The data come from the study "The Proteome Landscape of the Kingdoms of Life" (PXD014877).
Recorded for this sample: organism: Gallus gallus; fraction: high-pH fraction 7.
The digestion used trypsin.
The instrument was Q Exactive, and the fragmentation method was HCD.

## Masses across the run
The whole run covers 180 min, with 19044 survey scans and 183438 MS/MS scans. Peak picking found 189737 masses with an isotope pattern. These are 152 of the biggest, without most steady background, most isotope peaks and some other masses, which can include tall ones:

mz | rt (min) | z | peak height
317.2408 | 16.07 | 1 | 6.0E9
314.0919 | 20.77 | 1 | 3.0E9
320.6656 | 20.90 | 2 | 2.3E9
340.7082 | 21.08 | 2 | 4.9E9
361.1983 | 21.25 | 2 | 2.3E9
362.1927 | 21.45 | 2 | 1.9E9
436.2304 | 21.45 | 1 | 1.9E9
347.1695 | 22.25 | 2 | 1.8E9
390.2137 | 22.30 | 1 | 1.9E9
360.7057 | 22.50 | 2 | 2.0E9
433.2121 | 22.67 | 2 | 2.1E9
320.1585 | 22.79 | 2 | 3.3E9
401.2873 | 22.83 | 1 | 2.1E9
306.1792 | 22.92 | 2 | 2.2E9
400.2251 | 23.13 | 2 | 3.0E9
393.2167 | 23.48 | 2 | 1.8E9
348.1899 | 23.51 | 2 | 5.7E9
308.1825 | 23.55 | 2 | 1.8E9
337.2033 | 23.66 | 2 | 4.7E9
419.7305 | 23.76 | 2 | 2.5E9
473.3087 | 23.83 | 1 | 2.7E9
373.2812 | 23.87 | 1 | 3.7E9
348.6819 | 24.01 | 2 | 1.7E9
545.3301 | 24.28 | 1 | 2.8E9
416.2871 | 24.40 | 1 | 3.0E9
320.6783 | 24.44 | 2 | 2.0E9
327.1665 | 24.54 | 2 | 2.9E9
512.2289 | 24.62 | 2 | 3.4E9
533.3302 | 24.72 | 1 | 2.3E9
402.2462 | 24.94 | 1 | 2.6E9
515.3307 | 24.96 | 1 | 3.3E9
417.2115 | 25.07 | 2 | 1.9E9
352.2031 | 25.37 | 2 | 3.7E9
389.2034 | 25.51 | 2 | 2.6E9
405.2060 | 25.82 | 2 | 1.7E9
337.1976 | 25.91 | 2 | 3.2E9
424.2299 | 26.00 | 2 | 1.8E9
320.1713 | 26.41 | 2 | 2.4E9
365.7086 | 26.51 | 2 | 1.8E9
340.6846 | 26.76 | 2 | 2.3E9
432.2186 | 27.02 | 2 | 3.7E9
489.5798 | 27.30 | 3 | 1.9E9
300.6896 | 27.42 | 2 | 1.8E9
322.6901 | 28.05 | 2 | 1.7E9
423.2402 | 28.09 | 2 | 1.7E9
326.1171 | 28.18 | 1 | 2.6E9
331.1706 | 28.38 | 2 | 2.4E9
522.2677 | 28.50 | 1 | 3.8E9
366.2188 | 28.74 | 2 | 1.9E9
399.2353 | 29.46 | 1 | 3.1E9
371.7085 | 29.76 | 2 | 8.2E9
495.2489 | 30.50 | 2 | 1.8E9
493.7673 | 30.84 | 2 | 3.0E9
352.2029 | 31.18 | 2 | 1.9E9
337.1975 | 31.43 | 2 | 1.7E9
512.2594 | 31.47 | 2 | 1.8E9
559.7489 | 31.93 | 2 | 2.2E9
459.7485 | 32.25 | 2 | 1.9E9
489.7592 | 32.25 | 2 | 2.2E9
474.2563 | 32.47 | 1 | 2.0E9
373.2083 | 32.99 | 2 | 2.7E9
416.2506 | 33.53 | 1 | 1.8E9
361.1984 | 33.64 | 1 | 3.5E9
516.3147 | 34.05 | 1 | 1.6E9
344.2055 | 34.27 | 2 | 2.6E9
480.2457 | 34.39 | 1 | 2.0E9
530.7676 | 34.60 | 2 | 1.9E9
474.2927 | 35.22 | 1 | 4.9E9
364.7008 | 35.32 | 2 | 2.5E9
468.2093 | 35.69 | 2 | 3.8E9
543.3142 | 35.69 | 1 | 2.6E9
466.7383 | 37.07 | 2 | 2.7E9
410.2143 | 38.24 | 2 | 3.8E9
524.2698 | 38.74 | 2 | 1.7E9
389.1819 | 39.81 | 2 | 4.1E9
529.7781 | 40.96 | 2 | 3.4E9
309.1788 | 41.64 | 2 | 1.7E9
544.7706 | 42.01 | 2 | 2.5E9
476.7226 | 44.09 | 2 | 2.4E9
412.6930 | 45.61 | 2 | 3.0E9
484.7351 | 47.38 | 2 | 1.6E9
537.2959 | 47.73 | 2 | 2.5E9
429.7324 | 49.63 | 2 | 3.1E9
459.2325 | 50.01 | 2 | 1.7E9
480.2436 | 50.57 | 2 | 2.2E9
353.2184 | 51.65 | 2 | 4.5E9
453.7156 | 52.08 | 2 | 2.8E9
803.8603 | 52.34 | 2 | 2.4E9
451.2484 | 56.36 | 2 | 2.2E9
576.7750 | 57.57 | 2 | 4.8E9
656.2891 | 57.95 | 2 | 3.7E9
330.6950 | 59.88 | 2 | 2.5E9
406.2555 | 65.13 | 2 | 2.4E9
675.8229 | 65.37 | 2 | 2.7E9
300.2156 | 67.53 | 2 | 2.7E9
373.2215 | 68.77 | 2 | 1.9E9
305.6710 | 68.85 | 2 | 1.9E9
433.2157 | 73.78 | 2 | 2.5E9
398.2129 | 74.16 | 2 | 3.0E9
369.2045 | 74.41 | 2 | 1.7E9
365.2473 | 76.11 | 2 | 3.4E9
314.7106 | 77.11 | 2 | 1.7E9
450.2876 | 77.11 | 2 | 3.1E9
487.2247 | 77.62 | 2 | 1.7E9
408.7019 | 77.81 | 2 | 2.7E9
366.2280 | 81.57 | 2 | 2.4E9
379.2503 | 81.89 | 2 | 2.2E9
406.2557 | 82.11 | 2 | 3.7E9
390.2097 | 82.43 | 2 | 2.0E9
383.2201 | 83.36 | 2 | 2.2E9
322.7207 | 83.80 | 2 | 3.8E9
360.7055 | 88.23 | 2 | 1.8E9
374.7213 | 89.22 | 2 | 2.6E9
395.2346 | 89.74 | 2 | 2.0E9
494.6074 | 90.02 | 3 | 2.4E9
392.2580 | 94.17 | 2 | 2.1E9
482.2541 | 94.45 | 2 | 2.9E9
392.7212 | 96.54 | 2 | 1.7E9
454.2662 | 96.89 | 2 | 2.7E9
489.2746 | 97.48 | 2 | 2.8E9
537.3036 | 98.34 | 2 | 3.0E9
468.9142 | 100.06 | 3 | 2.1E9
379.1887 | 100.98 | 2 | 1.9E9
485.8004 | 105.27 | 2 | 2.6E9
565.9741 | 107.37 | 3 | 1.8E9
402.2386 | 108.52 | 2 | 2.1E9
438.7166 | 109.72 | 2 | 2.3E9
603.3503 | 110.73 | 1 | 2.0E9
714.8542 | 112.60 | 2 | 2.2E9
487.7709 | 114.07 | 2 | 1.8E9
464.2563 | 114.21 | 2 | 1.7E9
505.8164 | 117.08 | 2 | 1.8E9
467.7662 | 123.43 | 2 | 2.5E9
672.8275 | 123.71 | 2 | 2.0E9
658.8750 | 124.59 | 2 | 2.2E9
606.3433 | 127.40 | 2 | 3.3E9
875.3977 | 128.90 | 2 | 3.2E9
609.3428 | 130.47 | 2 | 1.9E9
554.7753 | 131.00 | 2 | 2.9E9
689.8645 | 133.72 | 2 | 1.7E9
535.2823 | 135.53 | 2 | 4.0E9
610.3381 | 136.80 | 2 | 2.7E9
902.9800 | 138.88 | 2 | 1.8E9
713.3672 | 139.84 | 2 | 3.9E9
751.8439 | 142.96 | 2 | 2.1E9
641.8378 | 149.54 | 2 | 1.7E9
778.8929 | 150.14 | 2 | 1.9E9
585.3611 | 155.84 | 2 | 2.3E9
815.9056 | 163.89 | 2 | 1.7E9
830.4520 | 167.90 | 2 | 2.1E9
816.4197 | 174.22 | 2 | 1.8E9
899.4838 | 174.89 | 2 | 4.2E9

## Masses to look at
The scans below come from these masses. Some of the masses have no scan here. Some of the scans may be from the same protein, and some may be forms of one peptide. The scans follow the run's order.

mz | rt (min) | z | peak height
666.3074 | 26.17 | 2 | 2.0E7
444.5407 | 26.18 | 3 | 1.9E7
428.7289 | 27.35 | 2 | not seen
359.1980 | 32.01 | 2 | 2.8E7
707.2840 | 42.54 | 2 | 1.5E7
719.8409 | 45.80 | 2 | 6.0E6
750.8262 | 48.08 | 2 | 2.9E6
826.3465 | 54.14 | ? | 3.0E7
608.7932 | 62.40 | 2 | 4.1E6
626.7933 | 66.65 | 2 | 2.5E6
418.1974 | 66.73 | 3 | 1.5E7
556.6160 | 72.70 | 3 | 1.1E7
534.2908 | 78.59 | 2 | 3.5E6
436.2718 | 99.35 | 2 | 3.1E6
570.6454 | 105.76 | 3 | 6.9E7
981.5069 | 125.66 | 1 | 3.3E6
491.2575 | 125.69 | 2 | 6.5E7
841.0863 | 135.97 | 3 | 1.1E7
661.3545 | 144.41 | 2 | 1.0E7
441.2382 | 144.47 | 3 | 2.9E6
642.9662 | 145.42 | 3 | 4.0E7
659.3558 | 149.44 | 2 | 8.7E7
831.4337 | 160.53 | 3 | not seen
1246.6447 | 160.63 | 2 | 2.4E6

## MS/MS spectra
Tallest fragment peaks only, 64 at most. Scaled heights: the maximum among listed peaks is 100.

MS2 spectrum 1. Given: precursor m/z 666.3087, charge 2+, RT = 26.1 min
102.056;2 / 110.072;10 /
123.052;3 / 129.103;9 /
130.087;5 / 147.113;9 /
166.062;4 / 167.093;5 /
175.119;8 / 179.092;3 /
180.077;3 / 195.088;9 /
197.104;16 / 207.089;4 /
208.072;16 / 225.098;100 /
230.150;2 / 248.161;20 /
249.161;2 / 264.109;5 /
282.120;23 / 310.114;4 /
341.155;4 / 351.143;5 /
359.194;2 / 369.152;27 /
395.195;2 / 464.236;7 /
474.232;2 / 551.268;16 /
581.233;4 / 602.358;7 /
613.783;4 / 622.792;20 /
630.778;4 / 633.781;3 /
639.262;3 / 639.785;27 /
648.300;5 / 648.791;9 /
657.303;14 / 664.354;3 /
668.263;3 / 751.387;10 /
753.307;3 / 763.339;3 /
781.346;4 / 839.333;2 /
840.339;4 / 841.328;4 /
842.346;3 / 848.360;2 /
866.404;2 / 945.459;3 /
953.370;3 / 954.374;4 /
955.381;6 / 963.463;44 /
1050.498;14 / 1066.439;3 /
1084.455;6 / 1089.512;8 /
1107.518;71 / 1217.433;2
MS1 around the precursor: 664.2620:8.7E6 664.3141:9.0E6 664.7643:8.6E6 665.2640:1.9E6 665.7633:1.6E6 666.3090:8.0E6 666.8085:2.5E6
Proposed peptides:
1. SHGSPDSISSETK [confident]
Source protein: Leucine zipper protein 1 (LUZP1, A0A8V0YPS1)
Fragment assignments:
  102.056 imm. E
  110.072 imm. H
  129.103 y1-H2O
  130.087 y1-NH3
  147.113 y1
  167.093 int(HG-CO)
  195.088 int(HG)
  197.104 a2
  207.089 b2-H2O
  225.098 b2
  230.150 y2-H2O
  248.161 y2
  264.109 b3-H2O
  282.120 b3
  341.155 a4
  351.143 b4-H2O
  359.194 y3-H2O
  369.152 b4
  464.236 y4
  551.268 y5
  581.233 b6
  613.783 y12-H2O++
  622.792 y12++
  657.303 precursor-H2O++
  664.354 y6
  668.263 b7
  751.387 y7
  763.339 b8-H2O
  781.346 b8
  866.404 y8
  945.459 y9-H2O
  963.463 y9
  1050.498 y10
  1066.439 b11-H2O
  1084.455 b11
  1089.512 y11-H2O
  1107.518 y11

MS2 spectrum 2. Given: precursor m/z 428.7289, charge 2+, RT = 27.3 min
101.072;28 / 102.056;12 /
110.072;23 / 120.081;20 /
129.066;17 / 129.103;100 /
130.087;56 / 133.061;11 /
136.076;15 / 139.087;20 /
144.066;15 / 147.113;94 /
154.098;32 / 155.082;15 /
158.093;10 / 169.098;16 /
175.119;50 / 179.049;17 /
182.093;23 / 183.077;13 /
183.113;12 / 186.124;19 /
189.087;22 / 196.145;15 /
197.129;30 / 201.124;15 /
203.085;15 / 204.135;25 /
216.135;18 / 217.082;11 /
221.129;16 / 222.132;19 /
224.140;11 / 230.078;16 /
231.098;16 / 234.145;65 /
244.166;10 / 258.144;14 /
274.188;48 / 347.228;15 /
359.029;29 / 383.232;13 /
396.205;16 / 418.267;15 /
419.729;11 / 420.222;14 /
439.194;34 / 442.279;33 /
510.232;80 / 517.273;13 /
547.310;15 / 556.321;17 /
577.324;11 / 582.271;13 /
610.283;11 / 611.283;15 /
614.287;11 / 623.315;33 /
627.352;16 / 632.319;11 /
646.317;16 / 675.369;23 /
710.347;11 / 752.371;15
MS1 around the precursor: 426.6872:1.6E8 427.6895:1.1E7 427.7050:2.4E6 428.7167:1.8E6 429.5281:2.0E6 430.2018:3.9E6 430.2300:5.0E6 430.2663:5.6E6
Proposed peptides:
1. THAEATVK [leaning]
Source protein: Hexokinase-2 (HK2, A0A8V0ZAR2), if the peptide is right
Fragment assignments:
  102.056 imm. E
  110.072 imm. H
  129.103 y1-H2O
  130.087 y1-NH3
  147.113 y1
  201.124 y4-NH3++
  347.228 y3
  418.267 y4
  419.729 precursor-H2O++
  439.194 b4
  510.232 b5
  547.310 y5
  611.283 b6
  710.347 b7

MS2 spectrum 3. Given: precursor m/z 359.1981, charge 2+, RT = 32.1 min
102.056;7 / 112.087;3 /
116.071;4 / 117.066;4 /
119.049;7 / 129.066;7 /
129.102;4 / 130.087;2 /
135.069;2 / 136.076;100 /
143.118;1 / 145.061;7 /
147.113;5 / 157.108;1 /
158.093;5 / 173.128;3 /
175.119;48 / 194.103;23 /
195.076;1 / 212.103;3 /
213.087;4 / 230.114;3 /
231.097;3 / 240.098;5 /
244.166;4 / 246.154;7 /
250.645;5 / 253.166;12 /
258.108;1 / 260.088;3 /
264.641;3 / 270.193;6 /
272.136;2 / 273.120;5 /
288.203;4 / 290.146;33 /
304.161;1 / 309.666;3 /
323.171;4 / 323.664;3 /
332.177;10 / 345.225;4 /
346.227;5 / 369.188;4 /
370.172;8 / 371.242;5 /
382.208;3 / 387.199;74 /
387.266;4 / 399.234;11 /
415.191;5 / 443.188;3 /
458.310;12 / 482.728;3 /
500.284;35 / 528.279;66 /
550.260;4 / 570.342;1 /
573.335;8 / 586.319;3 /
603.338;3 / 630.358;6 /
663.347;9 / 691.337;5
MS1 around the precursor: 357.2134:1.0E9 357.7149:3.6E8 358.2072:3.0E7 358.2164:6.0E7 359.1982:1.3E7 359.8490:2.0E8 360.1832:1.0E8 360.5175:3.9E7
Proposed peptides:
1. SGDAVLR [fairly confident]
2. SGDGLLR [doubtful]
Another sequence also explains some of the peaks.
Source protein: Leucine zipper protein 1 (LUZP1, A0A8V0YPS1)
Fragment assignments, assuming the first:
  112.087 imm. R-NH3
  117.066 a2
  145.061 b2
  157.108 y1-H2O
  158.093 y1-NH3
  175.119 y1
  260.088 b3
  270.193 y2-H2O
  288.203 y2
  458.310 y4
  573.335 y5
  630.358 y6

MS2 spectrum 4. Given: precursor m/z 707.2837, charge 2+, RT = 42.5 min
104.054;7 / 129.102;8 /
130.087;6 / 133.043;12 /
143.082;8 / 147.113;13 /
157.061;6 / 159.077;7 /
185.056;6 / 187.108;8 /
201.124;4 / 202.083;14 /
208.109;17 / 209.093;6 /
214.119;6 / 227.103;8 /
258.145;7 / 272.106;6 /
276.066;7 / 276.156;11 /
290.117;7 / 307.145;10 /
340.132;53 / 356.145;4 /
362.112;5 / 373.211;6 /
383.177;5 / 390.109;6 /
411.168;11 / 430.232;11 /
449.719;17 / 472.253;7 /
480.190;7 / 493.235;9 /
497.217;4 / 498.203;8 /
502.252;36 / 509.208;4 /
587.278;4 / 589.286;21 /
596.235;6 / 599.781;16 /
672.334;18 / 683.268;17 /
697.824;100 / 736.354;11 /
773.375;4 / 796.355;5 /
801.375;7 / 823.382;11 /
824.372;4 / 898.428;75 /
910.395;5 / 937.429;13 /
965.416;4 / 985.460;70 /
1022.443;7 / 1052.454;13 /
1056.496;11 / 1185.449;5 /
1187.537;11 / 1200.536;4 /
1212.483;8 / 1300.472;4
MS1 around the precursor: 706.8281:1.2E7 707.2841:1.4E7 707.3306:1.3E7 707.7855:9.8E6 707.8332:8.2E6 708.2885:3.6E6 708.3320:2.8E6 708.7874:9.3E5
Proposed peptides:
1. SNC(cam)DNSFSPEEK [confident]
Source protein: Activating transcription factor 7-interacting protein 1 (ATF7IP, Q5ZIE8)
Fragment assignments:
  129.102 y1-H2O
  130.087 y1-NH3
  133.043 imm. C(cam)
  147.113 y1
  185.056 b2-NH3
  202.083 b2
  258.145 y2-H2O
  276.156 y2
  356.145 int(PEE)
  362.112 b3
  390.109 int(NC(cam)D)
  502.252 y4
  589.286 y5
  736.354 y6
  823.382 y7
  937.429 y8
  1052.454 y9
  1212.483 y10

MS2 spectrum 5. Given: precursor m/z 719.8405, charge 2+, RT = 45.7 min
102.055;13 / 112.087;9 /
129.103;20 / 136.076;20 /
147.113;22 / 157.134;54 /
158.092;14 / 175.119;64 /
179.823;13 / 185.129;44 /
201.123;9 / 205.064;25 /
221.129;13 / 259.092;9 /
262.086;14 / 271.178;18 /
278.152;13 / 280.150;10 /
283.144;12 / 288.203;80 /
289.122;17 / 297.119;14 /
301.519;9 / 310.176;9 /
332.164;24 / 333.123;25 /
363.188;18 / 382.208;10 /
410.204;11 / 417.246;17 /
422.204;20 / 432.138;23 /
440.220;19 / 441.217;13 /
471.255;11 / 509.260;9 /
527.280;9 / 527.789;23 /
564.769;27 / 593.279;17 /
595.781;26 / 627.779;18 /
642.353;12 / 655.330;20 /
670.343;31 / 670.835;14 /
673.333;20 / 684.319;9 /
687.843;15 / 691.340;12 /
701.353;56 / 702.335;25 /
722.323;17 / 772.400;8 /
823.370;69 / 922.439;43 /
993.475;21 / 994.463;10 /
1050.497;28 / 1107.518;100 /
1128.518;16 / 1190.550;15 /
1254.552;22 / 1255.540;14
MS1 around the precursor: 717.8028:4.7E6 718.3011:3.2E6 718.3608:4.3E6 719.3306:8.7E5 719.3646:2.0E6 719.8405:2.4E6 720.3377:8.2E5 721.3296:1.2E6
Proposed peptides:
1. AIM(ox)GGAVTETESEK [confident]
Source protein: Leucine zipper protein 1 (LUZP1, A0A8V0YPS1)
Fragment assignments:
  102.055 imm. E
  129.103 y1-H2O
  147.113 y1
  157.134 a2
  185.129 b2
  262.086 int(M(ox)GG)
  332.164 b3
  333.123 int(M(ox)GGA)
  363.188 y3
  382.208 b5-CH4SO
  593.279 y5
  595.781 y12-CH4SO++
  627.779 y12++
  684.319 y13++
  687.843 precursor-CH4SO++
  722.323 y6
  823.370 y7
  922.439 y8
  993.475 y9
  1050.497 y10
  1107.518 y11
  1190.550 y12-CH4SO
  1254.552 y12

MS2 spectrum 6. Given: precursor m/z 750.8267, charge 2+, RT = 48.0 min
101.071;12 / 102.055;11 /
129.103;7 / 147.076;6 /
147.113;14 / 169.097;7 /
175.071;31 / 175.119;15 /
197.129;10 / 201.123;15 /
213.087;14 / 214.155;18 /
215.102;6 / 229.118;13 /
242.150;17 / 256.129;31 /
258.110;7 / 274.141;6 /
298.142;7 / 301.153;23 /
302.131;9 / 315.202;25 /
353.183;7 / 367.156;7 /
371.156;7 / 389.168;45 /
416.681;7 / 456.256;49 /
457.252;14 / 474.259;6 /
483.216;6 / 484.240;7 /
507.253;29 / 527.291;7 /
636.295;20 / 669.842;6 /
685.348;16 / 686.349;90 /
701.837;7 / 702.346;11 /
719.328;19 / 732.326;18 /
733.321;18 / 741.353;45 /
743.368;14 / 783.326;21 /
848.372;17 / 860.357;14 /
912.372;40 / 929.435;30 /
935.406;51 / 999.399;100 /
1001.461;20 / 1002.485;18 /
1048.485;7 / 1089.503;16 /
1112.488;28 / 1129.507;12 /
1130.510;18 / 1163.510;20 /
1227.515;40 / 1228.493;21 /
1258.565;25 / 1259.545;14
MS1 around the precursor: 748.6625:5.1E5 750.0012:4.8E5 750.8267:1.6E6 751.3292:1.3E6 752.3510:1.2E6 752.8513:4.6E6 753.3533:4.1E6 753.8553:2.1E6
Proposed peptides:
1. SSVDLSEM(ox)EGSSTR [confident]
Source protein: Leucine zipper protein 1 (LUZP1, A0A8V0YPS1)
Fragment assignments:
  102.055 imm. E
  147.076 a2
  175.071 b2
  175.119 y1
  256.129 b3-H2O
  274.141 b3
  371.156 b4-H2O
  389.168 b4
  484.240 b5-H2O
  507.253 y5
  636.295 y6
  719.328 y7-CH4SO
  783.326 y7
  848.372 y8-CH4SO
  912.372 y8
  935.406 y9-CH4SO
  999.399 y9
  1048.485 y10-CH4SO
  1112.488 y10
  1163.510 y11-CH4SO
  1227.515 y11

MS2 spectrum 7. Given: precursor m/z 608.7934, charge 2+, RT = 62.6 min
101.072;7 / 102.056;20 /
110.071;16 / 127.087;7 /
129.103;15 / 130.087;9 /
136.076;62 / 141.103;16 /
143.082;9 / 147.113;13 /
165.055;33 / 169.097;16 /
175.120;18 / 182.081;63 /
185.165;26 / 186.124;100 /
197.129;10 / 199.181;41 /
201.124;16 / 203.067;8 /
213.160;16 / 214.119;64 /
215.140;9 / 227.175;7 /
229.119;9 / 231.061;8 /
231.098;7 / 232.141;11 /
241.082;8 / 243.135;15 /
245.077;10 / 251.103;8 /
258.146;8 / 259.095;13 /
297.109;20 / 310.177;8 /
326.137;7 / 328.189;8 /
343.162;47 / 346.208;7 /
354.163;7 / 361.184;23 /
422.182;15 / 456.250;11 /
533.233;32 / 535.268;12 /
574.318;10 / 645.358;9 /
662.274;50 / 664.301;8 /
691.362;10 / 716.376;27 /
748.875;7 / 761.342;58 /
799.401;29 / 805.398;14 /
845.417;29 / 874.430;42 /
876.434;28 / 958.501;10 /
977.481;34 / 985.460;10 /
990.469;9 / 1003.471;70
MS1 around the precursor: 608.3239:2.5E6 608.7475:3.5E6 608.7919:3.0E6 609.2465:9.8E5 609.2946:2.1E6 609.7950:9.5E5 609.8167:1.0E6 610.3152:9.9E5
Proposed peptides:
1. NVELVEGDEGR [confident]
Source protein: Hexokinase-2 (HK2, A0A8V0ZAR2)
Fragment assignments:
  102.056 imm. E
  175.120 y1
  185.165 int(LV-CO)
  186.124 a2
  201.124 int(VE-CO)
  213.160 int(LV)
  214.119 b2
  215.140 int(EL-CO)
  229.119 int(VE)
  232.141 y2
  243.135 int(EL)
  245.077 int(DE)
  326.137 b3-NH3
  343.162 b3
  361.184 y3
  456.250 b4
  533.233 y5
  662.274 y6
  761.342 y7
  874.430 y8
  1003.471 y9

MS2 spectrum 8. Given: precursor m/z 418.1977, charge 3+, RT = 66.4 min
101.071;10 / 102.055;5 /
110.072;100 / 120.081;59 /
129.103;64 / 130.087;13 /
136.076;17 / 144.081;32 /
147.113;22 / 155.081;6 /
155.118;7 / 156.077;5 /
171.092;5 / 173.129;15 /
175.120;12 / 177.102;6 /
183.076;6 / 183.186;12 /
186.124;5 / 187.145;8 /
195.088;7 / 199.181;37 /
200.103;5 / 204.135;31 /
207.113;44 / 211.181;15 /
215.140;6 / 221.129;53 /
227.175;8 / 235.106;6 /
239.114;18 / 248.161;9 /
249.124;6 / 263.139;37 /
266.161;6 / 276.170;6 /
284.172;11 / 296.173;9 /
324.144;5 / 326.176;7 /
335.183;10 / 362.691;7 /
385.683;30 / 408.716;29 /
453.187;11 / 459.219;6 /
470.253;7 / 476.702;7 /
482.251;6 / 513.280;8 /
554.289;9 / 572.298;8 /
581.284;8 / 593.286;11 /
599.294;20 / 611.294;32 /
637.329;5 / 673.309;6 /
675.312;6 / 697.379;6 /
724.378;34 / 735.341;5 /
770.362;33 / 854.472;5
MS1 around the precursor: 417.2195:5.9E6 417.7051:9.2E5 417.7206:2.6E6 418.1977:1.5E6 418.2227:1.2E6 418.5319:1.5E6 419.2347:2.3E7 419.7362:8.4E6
Proposed peptides:
1. TFSFPC(cam)HQTK [confident]
Source protein: Hexokinase-2 (HK2, A0A8V0ZAR2)
Fragment assignments:
  101.071 imm. Q
  110.072 imm. H
  120.081 imm. F
  129.103 y1-H2O
  130.087 y1-NH3
  147.113 y1
  221.129 a2
  248.161 y2
  249.124 b2
  385.683 y6++
  459.219 y7++
  513.280 y4
  673.309 y5
  770.362 y6

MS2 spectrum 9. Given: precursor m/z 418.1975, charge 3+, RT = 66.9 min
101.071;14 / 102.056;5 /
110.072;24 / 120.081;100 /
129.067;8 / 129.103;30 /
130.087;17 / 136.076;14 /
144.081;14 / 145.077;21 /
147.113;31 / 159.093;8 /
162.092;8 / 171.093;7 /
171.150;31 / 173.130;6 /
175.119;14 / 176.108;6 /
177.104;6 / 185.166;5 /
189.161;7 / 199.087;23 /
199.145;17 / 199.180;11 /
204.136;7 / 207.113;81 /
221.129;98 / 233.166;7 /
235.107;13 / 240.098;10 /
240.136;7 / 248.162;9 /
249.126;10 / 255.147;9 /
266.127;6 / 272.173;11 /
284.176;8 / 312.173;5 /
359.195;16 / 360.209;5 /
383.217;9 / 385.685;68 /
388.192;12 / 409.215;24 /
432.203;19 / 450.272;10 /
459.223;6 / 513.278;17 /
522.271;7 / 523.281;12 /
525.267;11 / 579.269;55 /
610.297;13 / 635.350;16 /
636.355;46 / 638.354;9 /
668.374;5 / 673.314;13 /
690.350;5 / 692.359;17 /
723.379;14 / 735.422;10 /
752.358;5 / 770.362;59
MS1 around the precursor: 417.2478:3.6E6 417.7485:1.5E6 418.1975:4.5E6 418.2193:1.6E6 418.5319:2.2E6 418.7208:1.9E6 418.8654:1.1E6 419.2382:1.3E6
Same precursor as scan 8. Recurring here: scan 8's b2, y1, y2, y4, y5, y6, y6++ and y7++.
Proposed peptides:
1. TFSFPC(cam)HQTK [confident]
Source protein: Hexokinase-2 (HK2, A0A8V0ZAR2)
Fragment assignments:
  101.071 imm. Q
  110.072 imm. H
  120.081 imm. F
  129.103 y1-H2O
  130.087 y1-NH3
  147.113 y1
  221.129 a2
  248.162 y2
  249.126 b2
  359.195 y3-NH3
  385.685 y6++
  459.223 y7++
  513.278 y4
  673.314 y5
  752.358 y6-H2O
  770.362 y6

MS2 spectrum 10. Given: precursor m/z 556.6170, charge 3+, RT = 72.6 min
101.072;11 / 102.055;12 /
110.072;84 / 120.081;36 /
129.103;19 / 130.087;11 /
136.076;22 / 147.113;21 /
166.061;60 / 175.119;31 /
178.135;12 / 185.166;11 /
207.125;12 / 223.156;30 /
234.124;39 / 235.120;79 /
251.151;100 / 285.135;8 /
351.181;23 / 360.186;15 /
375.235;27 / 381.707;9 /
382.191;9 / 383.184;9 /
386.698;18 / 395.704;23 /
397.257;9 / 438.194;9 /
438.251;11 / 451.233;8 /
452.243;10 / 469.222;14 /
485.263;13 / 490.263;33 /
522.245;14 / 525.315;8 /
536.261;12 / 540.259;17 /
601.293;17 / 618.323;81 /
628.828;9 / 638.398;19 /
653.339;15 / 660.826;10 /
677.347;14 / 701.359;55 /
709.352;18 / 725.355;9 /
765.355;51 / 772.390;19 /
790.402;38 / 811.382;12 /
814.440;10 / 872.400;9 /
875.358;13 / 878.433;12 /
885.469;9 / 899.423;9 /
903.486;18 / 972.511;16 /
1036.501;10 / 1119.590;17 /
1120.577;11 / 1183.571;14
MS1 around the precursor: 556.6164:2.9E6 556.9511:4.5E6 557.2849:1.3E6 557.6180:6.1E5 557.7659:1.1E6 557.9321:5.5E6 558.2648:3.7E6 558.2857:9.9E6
Proposed peptides:
1. LHPHFSAIM(ox)QDTVR [confident]
Source protein: Hexokinase-2 (HK2, A0A8V0ZAR2)
Fragment assignments:
  101.072 imm. Q
  110.072 imm. H
  120.081 imm. F
  175.119 y1
  207.125 int(HP-CO)
  223.156 a2
  235.120 int(HP)
  251.151 b2
  285.135 int(HF)
  351.181 b6-H2O++
  360.186 b6++
  375.235 y3
  382.191 int(PHF)
  383.184 y6++
  386.698 b7-H2O++
  395.704 b7++
  452.243 b8++
  469.222 int(PHFS)
  485.263 b4
  490.263 y4
  540.259 int(PHFSA)
  601.293 y5-NH3
  618.323 y5
  628.828 y11-CH4SO++
  653.339 int(PHFSAI)
  660.826 y11++
  677.347 y12-CH4SO++
  701.359 b6-H2O
  709.352 y12++
  765.355 y6
  772.390 b7-H2O
  790.402 b7
  814.440 y7-CH4SO
  878.433 y7
  885.469 b8-H2O
  903.486 b8
  972.511 y9-CH4SO
  1036.501 y9
  1183.571 y10

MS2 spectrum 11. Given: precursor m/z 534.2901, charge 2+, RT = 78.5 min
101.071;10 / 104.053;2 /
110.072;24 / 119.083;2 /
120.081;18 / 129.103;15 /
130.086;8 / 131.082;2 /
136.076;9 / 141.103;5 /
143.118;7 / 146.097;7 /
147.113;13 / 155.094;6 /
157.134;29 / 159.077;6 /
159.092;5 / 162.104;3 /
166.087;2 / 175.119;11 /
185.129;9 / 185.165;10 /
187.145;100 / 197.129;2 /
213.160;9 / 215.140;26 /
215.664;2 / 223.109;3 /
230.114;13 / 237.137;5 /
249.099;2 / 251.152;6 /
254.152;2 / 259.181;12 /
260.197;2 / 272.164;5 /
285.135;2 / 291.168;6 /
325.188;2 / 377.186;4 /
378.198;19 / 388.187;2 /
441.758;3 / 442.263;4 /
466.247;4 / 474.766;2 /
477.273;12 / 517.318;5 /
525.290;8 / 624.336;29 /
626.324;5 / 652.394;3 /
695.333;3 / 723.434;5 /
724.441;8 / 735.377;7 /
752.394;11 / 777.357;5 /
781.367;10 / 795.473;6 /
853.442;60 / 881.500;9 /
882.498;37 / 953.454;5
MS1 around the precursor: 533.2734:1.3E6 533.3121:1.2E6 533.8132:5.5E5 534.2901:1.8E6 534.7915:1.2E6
Proposed peptides:
1. TLTQFVSGSK [confident]
Source protein: Activating transcription factor 7-interacting protein 1 (ATF7IP, Q5ZIE8)
Fragment assignments:
  101.071 imm. Q
  120.081 imm. F
  129.103 y1-H2O
  130.086 y1-NH3
  147.113 y1
  187.145 a2
  197.129 b2-H2O
  215.140 b2
  230.114 int(TQ)
  291.168 y3
  378.198 y4
  474.766 y9-H2O++
  525.290 precursor-H2O++
  624.336 y6
  752.394 y7
  853.442 y8

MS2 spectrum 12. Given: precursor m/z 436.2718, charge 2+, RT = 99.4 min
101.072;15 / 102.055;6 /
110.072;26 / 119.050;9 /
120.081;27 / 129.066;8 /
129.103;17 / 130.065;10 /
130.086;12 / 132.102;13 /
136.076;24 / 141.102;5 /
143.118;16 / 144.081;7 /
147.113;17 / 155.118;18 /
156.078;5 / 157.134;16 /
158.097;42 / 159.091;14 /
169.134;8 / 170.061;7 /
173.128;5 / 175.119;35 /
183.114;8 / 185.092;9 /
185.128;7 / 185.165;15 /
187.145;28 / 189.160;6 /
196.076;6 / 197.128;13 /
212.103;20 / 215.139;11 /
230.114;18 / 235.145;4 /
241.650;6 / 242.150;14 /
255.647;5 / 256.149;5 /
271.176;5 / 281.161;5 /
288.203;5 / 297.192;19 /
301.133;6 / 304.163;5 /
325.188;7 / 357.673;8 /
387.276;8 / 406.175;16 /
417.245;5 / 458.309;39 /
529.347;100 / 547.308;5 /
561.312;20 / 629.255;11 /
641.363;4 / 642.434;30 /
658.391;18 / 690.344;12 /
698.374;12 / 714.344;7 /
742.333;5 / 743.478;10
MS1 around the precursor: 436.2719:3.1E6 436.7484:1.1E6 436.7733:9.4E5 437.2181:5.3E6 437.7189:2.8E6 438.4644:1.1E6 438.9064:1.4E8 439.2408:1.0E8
Proposed peptides:
1. GATLAAVLR [confident]
Source protein: Hexokinase-2 (HK2, A0A8V0ZAR2)
Fragment assignments:
  101.072 a2
  129.066 b2
  175.119 y1
  212.103 b3-H2O
  230.114 b3
  242.150 int(AAV)
  271.176 y2-NH3
  288.203 y2
  325.188 b4-H2O
  387.276 y3
  458.309 y4
  529.347 y5
  642.434 y6
  743.478 y7

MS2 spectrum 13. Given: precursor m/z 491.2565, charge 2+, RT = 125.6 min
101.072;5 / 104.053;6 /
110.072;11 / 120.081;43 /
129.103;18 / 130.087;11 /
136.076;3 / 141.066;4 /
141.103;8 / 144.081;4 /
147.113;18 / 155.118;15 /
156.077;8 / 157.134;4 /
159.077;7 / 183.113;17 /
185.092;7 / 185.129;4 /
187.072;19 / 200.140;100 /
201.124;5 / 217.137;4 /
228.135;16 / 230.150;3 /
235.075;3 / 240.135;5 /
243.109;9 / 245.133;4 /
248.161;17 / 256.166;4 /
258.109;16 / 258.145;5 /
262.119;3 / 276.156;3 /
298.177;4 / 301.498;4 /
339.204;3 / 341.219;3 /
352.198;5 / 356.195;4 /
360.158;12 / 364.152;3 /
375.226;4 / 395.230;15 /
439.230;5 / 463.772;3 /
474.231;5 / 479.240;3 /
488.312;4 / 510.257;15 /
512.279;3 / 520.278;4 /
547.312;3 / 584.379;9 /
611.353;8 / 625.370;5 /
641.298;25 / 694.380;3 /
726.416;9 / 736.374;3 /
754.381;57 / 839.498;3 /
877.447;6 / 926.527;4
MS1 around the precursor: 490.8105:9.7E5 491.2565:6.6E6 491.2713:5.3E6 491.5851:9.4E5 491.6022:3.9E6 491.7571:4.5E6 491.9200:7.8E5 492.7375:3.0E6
Proposed peptides:
1. NILMDFTK [confident]
Source protein: Hexokinase-2 (HK2, A0A8V0ZAR2)
Fragment assignments:
  104.053 imm. M
  120.081 imm. F
  129.103 y1-H2O
  130.087 y1-NH3
  147.113 y1
  200.140 a2
  217.137 int(LM-CO)
  228.135 b2
  230.150 y2-H2O
  245.133 int(LM)
  248.161 y2
  341.219 b3
  360.158 int(LMD)
  364.152 int(DFT)
  395.230 y3
  510.257 y4
  641.298 y5
  736.374 y6-H2O
  754.381 y6
Likely also present: QGVFNSLTHIVEK/3 at m/z 491.27, with y2 276.156, y3 375.226, y4 488.312, y5 625.370, y6 726.416, y7 839.498, y8 926.527

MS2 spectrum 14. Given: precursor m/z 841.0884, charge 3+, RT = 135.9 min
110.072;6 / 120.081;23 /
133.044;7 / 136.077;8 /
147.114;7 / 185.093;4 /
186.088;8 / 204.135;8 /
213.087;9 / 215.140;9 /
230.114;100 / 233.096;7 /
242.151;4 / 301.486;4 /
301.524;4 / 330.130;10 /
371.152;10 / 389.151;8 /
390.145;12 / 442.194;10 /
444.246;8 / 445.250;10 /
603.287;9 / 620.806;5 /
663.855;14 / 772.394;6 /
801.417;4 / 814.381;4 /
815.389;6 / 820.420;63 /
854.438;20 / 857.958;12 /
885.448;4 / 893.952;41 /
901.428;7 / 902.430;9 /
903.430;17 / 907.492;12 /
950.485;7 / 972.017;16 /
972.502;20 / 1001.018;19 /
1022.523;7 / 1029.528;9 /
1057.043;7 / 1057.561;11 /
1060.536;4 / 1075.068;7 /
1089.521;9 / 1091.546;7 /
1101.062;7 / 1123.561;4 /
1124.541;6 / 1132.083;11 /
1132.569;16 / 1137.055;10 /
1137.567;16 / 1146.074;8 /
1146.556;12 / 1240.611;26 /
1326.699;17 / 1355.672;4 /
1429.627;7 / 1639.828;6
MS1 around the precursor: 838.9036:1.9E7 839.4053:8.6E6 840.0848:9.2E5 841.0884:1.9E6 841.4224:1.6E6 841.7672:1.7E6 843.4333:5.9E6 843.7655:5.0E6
Proposed peptides:
1. MTSSITIFPSEPTVPRPSTDTAGK isolated at M+1 [fairly confident]
Source protein: Leucine zipper protein 1 (LUZP1, A0A8V0YPS1)
Fragment assignments:
  120.081 imm. F
  147.114 y1
  204.135 y2
  230.114 int(TAG)
  233.096 b2
  389.151 b4-H2O
  603.287 b6-H2O
  663.855 y13++
  820.420 y16++
  885.448 y17-NH3++
  893.952 y17++
  950.485 y18++
  1001.018 y19++
  1029.528 y10
  1057.561 y20++
  1101.062 y21++
  1123.561 b21++
  1326.699 y13
  1639.828 y16

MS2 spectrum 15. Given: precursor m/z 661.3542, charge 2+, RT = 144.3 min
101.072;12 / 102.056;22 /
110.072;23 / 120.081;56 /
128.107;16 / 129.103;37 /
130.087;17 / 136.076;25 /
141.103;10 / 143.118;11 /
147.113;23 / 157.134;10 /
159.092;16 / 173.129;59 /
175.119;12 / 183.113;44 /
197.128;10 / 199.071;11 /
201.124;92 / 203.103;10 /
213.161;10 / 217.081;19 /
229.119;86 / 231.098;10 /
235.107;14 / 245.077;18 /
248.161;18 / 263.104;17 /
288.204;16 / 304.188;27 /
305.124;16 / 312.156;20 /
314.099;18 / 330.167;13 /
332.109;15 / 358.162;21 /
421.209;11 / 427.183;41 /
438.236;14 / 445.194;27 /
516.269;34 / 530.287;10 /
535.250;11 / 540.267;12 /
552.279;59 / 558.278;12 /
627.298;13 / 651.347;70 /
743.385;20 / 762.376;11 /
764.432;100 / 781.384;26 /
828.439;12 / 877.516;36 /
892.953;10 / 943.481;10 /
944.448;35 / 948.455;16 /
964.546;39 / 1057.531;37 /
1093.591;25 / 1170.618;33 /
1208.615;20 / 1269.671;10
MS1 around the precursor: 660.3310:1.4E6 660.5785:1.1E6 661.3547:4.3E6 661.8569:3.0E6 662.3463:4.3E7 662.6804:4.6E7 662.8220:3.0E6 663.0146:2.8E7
Proposed peptides:
1. LDESILVNW(kyn)TK [fairly confident]
Source protein: Hexokinase-2 (HK2, A0A8V0ZAR2)
Fragment assignments:
  102.056 imm. E
  129.103 y1-H2O
  130.087 y1-NH3
  147.113 y1
  159.092 imm. W
  199.071 int(ES-H2O)
  201.124 a2
  213.161 int(LV)
  217.081 int(ES)
  229.119 b2
  245.077 int(DE)
  248.161 y2
  305.124 int(NW(kyn))
  314.099 int(DES-H2O)
  330.167 a3
  332.109 int(DES)
  358.162 b3
  421.209 y3-NH3
  427.183 b4-H2O
  438.236 y3
  445.194 b4
  530.287 a5
  535.250 y4-NH3
  540.267 b5-H2O
  552.279 y4
  558.278 b5
  651.347 y5
  764.432 y6
  877.516 y7
  964.546 y8
  1057.531 b9-NH3
  1093.591 y9
  1208.615 y10

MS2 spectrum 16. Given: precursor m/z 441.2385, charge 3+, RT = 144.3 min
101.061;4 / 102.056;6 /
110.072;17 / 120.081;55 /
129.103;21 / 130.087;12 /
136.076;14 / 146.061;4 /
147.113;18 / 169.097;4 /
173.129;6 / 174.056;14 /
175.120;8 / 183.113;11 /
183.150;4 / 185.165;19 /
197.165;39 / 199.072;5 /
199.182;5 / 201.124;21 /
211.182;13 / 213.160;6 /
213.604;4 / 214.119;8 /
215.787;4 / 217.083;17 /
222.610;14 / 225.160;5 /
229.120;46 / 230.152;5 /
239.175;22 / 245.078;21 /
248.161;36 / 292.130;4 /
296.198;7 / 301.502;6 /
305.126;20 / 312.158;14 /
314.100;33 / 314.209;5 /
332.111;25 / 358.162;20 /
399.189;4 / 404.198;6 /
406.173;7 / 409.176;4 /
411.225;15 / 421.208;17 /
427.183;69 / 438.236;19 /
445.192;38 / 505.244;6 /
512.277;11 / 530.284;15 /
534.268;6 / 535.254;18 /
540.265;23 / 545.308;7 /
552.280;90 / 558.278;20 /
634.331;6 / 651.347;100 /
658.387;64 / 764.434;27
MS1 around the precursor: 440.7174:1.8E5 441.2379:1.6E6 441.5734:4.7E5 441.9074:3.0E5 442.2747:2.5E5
The same neutral mass as scan 15, at another charge and at about the same time. The peaks in common include scan 15's b4, b5, y1, y2, y3, y4, y5 and y6.
Proposed peptides:
1. LDESILVNW(kyn)TK [fairly confident]
Source protein: Hexokinase-2 (HK2, A0A8V0ZAR2)
Fragment assignments:
  102.056 imm. E
  129.103 y1-H2O
  130.087 y1-NH3
  147.113 y1
  185.165 int(LV-CO)
  199.072 int(ES-H2O)
  201.124 a2
  213.160 int(LV)
  214.119 int(VN)
  217.083 int(ES)
  229.120 b2
  230.152 y2-H2O
  245.078 int(DE)
  248.161 y2
  292.130 int(W(kyn)T)
  296.198 int(SIL-H2O)
  305.126 int(NW(kyn))
  314.100 int(DES-H2O)
  314.209 int(SIL)
  332.111 int(DES)
  358.162 b3
  406.173 int(NW(kyn)T)
  421.208 y3-NH3
  427.183 b4-H2O
  438.236 y3
  445.192 b4
  505.244 int(VNW(kyn)T)
  530.284 a5
  534.268 y4-H2O
  535.254 y4-NH3
  540.265 b5-H2O
  552.280 y4
  558.278 b5
  651.347 y5
  764.434 y6

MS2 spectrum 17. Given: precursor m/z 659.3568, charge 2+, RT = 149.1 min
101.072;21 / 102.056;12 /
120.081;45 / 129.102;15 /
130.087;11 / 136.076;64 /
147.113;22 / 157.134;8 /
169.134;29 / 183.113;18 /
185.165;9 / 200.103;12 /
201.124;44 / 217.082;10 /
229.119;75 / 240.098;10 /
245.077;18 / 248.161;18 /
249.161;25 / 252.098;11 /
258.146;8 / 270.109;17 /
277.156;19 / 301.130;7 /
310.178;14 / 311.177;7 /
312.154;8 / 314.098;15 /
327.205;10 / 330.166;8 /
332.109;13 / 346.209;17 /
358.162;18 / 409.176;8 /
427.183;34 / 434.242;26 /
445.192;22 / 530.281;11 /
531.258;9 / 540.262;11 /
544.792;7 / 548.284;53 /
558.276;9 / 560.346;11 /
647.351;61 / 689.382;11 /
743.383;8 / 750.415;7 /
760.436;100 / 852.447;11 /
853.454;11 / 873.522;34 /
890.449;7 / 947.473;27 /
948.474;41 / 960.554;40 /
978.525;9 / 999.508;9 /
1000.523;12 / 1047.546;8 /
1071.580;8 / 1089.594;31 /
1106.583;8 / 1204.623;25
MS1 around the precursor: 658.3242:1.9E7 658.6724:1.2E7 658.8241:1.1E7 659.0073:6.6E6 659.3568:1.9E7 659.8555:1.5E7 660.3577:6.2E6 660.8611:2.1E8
Relative to scan 16, this peptide measures about 3.99 Da lighter. The peaks in common include that scan's b2, b3, b4, b5, y1 and y2. Shifted by that mass: that scan's y3 to 434.242, y4 to 548.284, y5 to 647.351, y6 to 760.436.
Proposed peptides:
1. LDESILVNWTK [confident]
Source protein: Hexokinase-2 (HK2, A0A8V0ZAR2)
Fragment assignments:
  102.056 imm. E
  129.102 y1-H2O
  130.087 y1-NH3
  147.113 y1
  201.124 a2
  217.082 int(ES)
  229.119 b2
  245.077 int(DE)
  248.161 y2
  301.130 int(NW)
  314.098 int(DES-H2O)
  327.205 int(LVN)
  330.166 a3
  332.109 int(DES)
  358.162 b3
  427.183 b4-H2O
  434.242 y3
  445.192 b4
  530.281 a5
  531.258 y4-NH3
  540.262 b5-H2O
  548.284 y4
  558.276 b5
  647.351 y5
  760.436 y6
  873.522 y7
  960.554 y8
  1071.580 y9-H2O
  1089.594 y9
  1204.623 y10

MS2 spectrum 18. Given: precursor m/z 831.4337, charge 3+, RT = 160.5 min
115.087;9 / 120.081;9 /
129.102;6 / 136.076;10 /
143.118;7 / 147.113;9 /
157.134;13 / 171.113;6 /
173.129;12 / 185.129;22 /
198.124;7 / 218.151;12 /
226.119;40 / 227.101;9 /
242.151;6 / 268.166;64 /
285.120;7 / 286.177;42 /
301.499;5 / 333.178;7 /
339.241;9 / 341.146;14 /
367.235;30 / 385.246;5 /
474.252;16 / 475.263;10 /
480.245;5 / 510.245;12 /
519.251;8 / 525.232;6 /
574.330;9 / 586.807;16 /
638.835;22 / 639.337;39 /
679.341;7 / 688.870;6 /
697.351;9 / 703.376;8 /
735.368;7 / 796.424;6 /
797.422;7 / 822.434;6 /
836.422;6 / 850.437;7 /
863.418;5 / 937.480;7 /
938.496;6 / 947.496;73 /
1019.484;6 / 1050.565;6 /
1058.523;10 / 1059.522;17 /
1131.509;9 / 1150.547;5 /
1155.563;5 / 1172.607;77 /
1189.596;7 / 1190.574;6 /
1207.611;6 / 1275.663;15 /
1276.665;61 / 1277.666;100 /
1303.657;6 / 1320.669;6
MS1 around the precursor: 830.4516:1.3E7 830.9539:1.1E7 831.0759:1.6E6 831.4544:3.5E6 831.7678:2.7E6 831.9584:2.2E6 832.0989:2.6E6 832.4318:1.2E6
Proposed peptides:
1. VAPNEPSPITNSLPQPFEVSVNR [fairly confident]
Source protein: Leucine zipper protein 1 (LUZP1, A0A8V0YPS1)
Fragment assignments:
  120.081 imm. F
  143.118 a2
  171.113 b2
  268.166 b3
  341.146 int(PNE)
  474.252 y8++
  475.263 y4
  525.232 int(PNEPS)
  574.330 y5
  586.807 y10++
  703.376 y6
  735.368 y13-NH3++
  850.437 y7
  947.496 y8
  1058.523 y9-NH3
  1172.607 y10
  1189.596 b12-H2O
  1190.574 b12-NH3
  1303.657 b13-NH3
  1320.669 b13
Likely also present: ALTVPELTQQVFDAK/2 at m/z 830.45, with y1 147.113, b2 185.129, y2 218.151, b3 286.177, y3 333.178, b4 385.246, y4 480.245, y11 1275.663

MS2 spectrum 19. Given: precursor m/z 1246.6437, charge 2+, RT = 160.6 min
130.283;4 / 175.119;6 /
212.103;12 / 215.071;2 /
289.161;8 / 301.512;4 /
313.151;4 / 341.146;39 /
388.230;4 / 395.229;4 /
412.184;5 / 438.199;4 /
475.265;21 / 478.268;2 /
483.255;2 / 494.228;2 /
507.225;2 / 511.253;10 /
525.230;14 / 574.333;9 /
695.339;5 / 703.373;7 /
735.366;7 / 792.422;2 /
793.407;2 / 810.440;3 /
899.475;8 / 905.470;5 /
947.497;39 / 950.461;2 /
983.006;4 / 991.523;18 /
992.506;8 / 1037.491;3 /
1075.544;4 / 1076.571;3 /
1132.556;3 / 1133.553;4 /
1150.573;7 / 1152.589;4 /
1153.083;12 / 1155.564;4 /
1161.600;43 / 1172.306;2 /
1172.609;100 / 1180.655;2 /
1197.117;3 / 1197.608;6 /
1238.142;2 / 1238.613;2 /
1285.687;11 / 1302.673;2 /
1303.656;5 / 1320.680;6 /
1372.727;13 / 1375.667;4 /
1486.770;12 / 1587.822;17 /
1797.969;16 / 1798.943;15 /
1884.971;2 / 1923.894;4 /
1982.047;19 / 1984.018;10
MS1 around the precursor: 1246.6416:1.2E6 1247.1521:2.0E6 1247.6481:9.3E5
The same neutral mass as scan 18, at another charge and at about the same time. The peaks in common include that scan's b13, y4, y5, y6, y8 and y10.
Proposed peptides:
1. VAPNEPSPITNSLPQPFEVSVNR [confident]
Source protein: Leucine zipper protein 1 (LUZP1, A0A8V0YPS1)
Fragment assignments:
  175.119 y1
  212.103 int(PN)
  289.161 y2
  341.146 int(PNE)
  388.230 y3
  395.229 int(PSPI)
  412.184 int(APNE)
  438.199 int(PNEP)
  475.265 y4
  483.255 a5
  494.228 b5-NH3
  511.253 b5
  525.230 int(PNEPS)
  574.333 y5
  695.339 b7
  703.373 y6
  735.366 y13-NH3++
  899.475 y16++
  905.470 b9
  947.497 y8
  983.006 y18-NH3++
  991.523 y18++
  1075.544 y9
  1152.589 y21-H2O++
  1153.083 y21-NH3++
  1155.564 y10-NH3
  1161.600 y21++
  1172.609 y10
  1197.117 y22++
  1238.142 precursor-NH3++
  1285.687 y11
  1302.673 b13-H2O
  1303.656 b13-NH3
  1320.680 b13
  1372.727 y12
  1486.770 y13
  1587.822 y14
  1797.969 y16
  1884.971 y17
  1982.047 y18

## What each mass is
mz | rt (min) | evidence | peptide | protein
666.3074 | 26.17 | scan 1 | SHGSPDSISSETK | LUZP1
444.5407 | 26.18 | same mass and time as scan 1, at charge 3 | SHGSPDSISSETK | LUZP1
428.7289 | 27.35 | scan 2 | THAEATVK (uncertain) | HK2, if the peptide is right
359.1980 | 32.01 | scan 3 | SGDAVLR | LUZP1
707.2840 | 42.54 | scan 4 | SNC(cam)DNSFSPEEK | ATF7IP
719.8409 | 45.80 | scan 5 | AIM(ox)GGAVTETESEK | LUZP1
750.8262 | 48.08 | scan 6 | SSVDLSEM(ox)EGSSTR | LUZP1
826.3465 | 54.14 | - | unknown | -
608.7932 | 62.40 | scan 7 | NVELVEGDEGR | HK2
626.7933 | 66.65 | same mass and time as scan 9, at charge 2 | TFSFPC(cam)HQTK | HK2
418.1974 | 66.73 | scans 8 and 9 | TFSFPC(cam)HQTK | HK2
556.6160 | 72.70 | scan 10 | LHPHFSAIM(ox)QDTVR | HK2
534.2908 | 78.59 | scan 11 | TLTQFVSGSK | ATF7IP
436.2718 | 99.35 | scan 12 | GATLAAVLR | HK2
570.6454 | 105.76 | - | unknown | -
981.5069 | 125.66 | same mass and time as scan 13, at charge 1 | NILMDFTK | HK2
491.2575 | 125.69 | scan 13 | NILMDFTK | HK2
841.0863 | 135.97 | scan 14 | MTSSITIFPSEPTVPRPSTDTAGK isolated at M+1 | LUZP1
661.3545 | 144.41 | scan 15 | LDESILVNW(kyn)TK | HK2
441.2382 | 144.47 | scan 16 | LDESILVNW(kyn)TK | HK2
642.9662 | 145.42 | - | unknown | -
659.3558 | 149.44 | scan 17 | LDESILVNWTK | HK2
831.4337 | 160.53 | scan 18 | VAPNEPSPITNSLPQPFEVSVNR | LUZP1
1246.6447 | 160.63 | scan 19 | VAPNEPSPITNSLPQPFEVSVNR | LUZP1

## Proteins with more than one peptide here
- Scans 1, 3, 5, 6, 14, 18 and 19: 6 peptides of Leucine zipper protein 1 (LUZP1, A0A8V0YPS1). These scans cover residues 788-801, 813-836, 847-869, 880-886, 921-933 and 971-984 of its 1111 residues.
- Scans 4 and 11: 2 peptides of Activating transcription factor 7-interacting protein 1 (ATF7IP, Q5ZIE8). These scans cover residues 158-169 and 1045-1054 of its 1085 residues.
- Scans 7, 8, 9, 10, 12, 13, 15, 16 and 17: 6 peptides of Hexokinase-2 (HK2, A0A8V0ZAR2). These scans cover residues 486-506, 720-728, 1025-1035, 1089-1096 and 1200-1213 of its 1250 residues. Scan 2 may belong here too.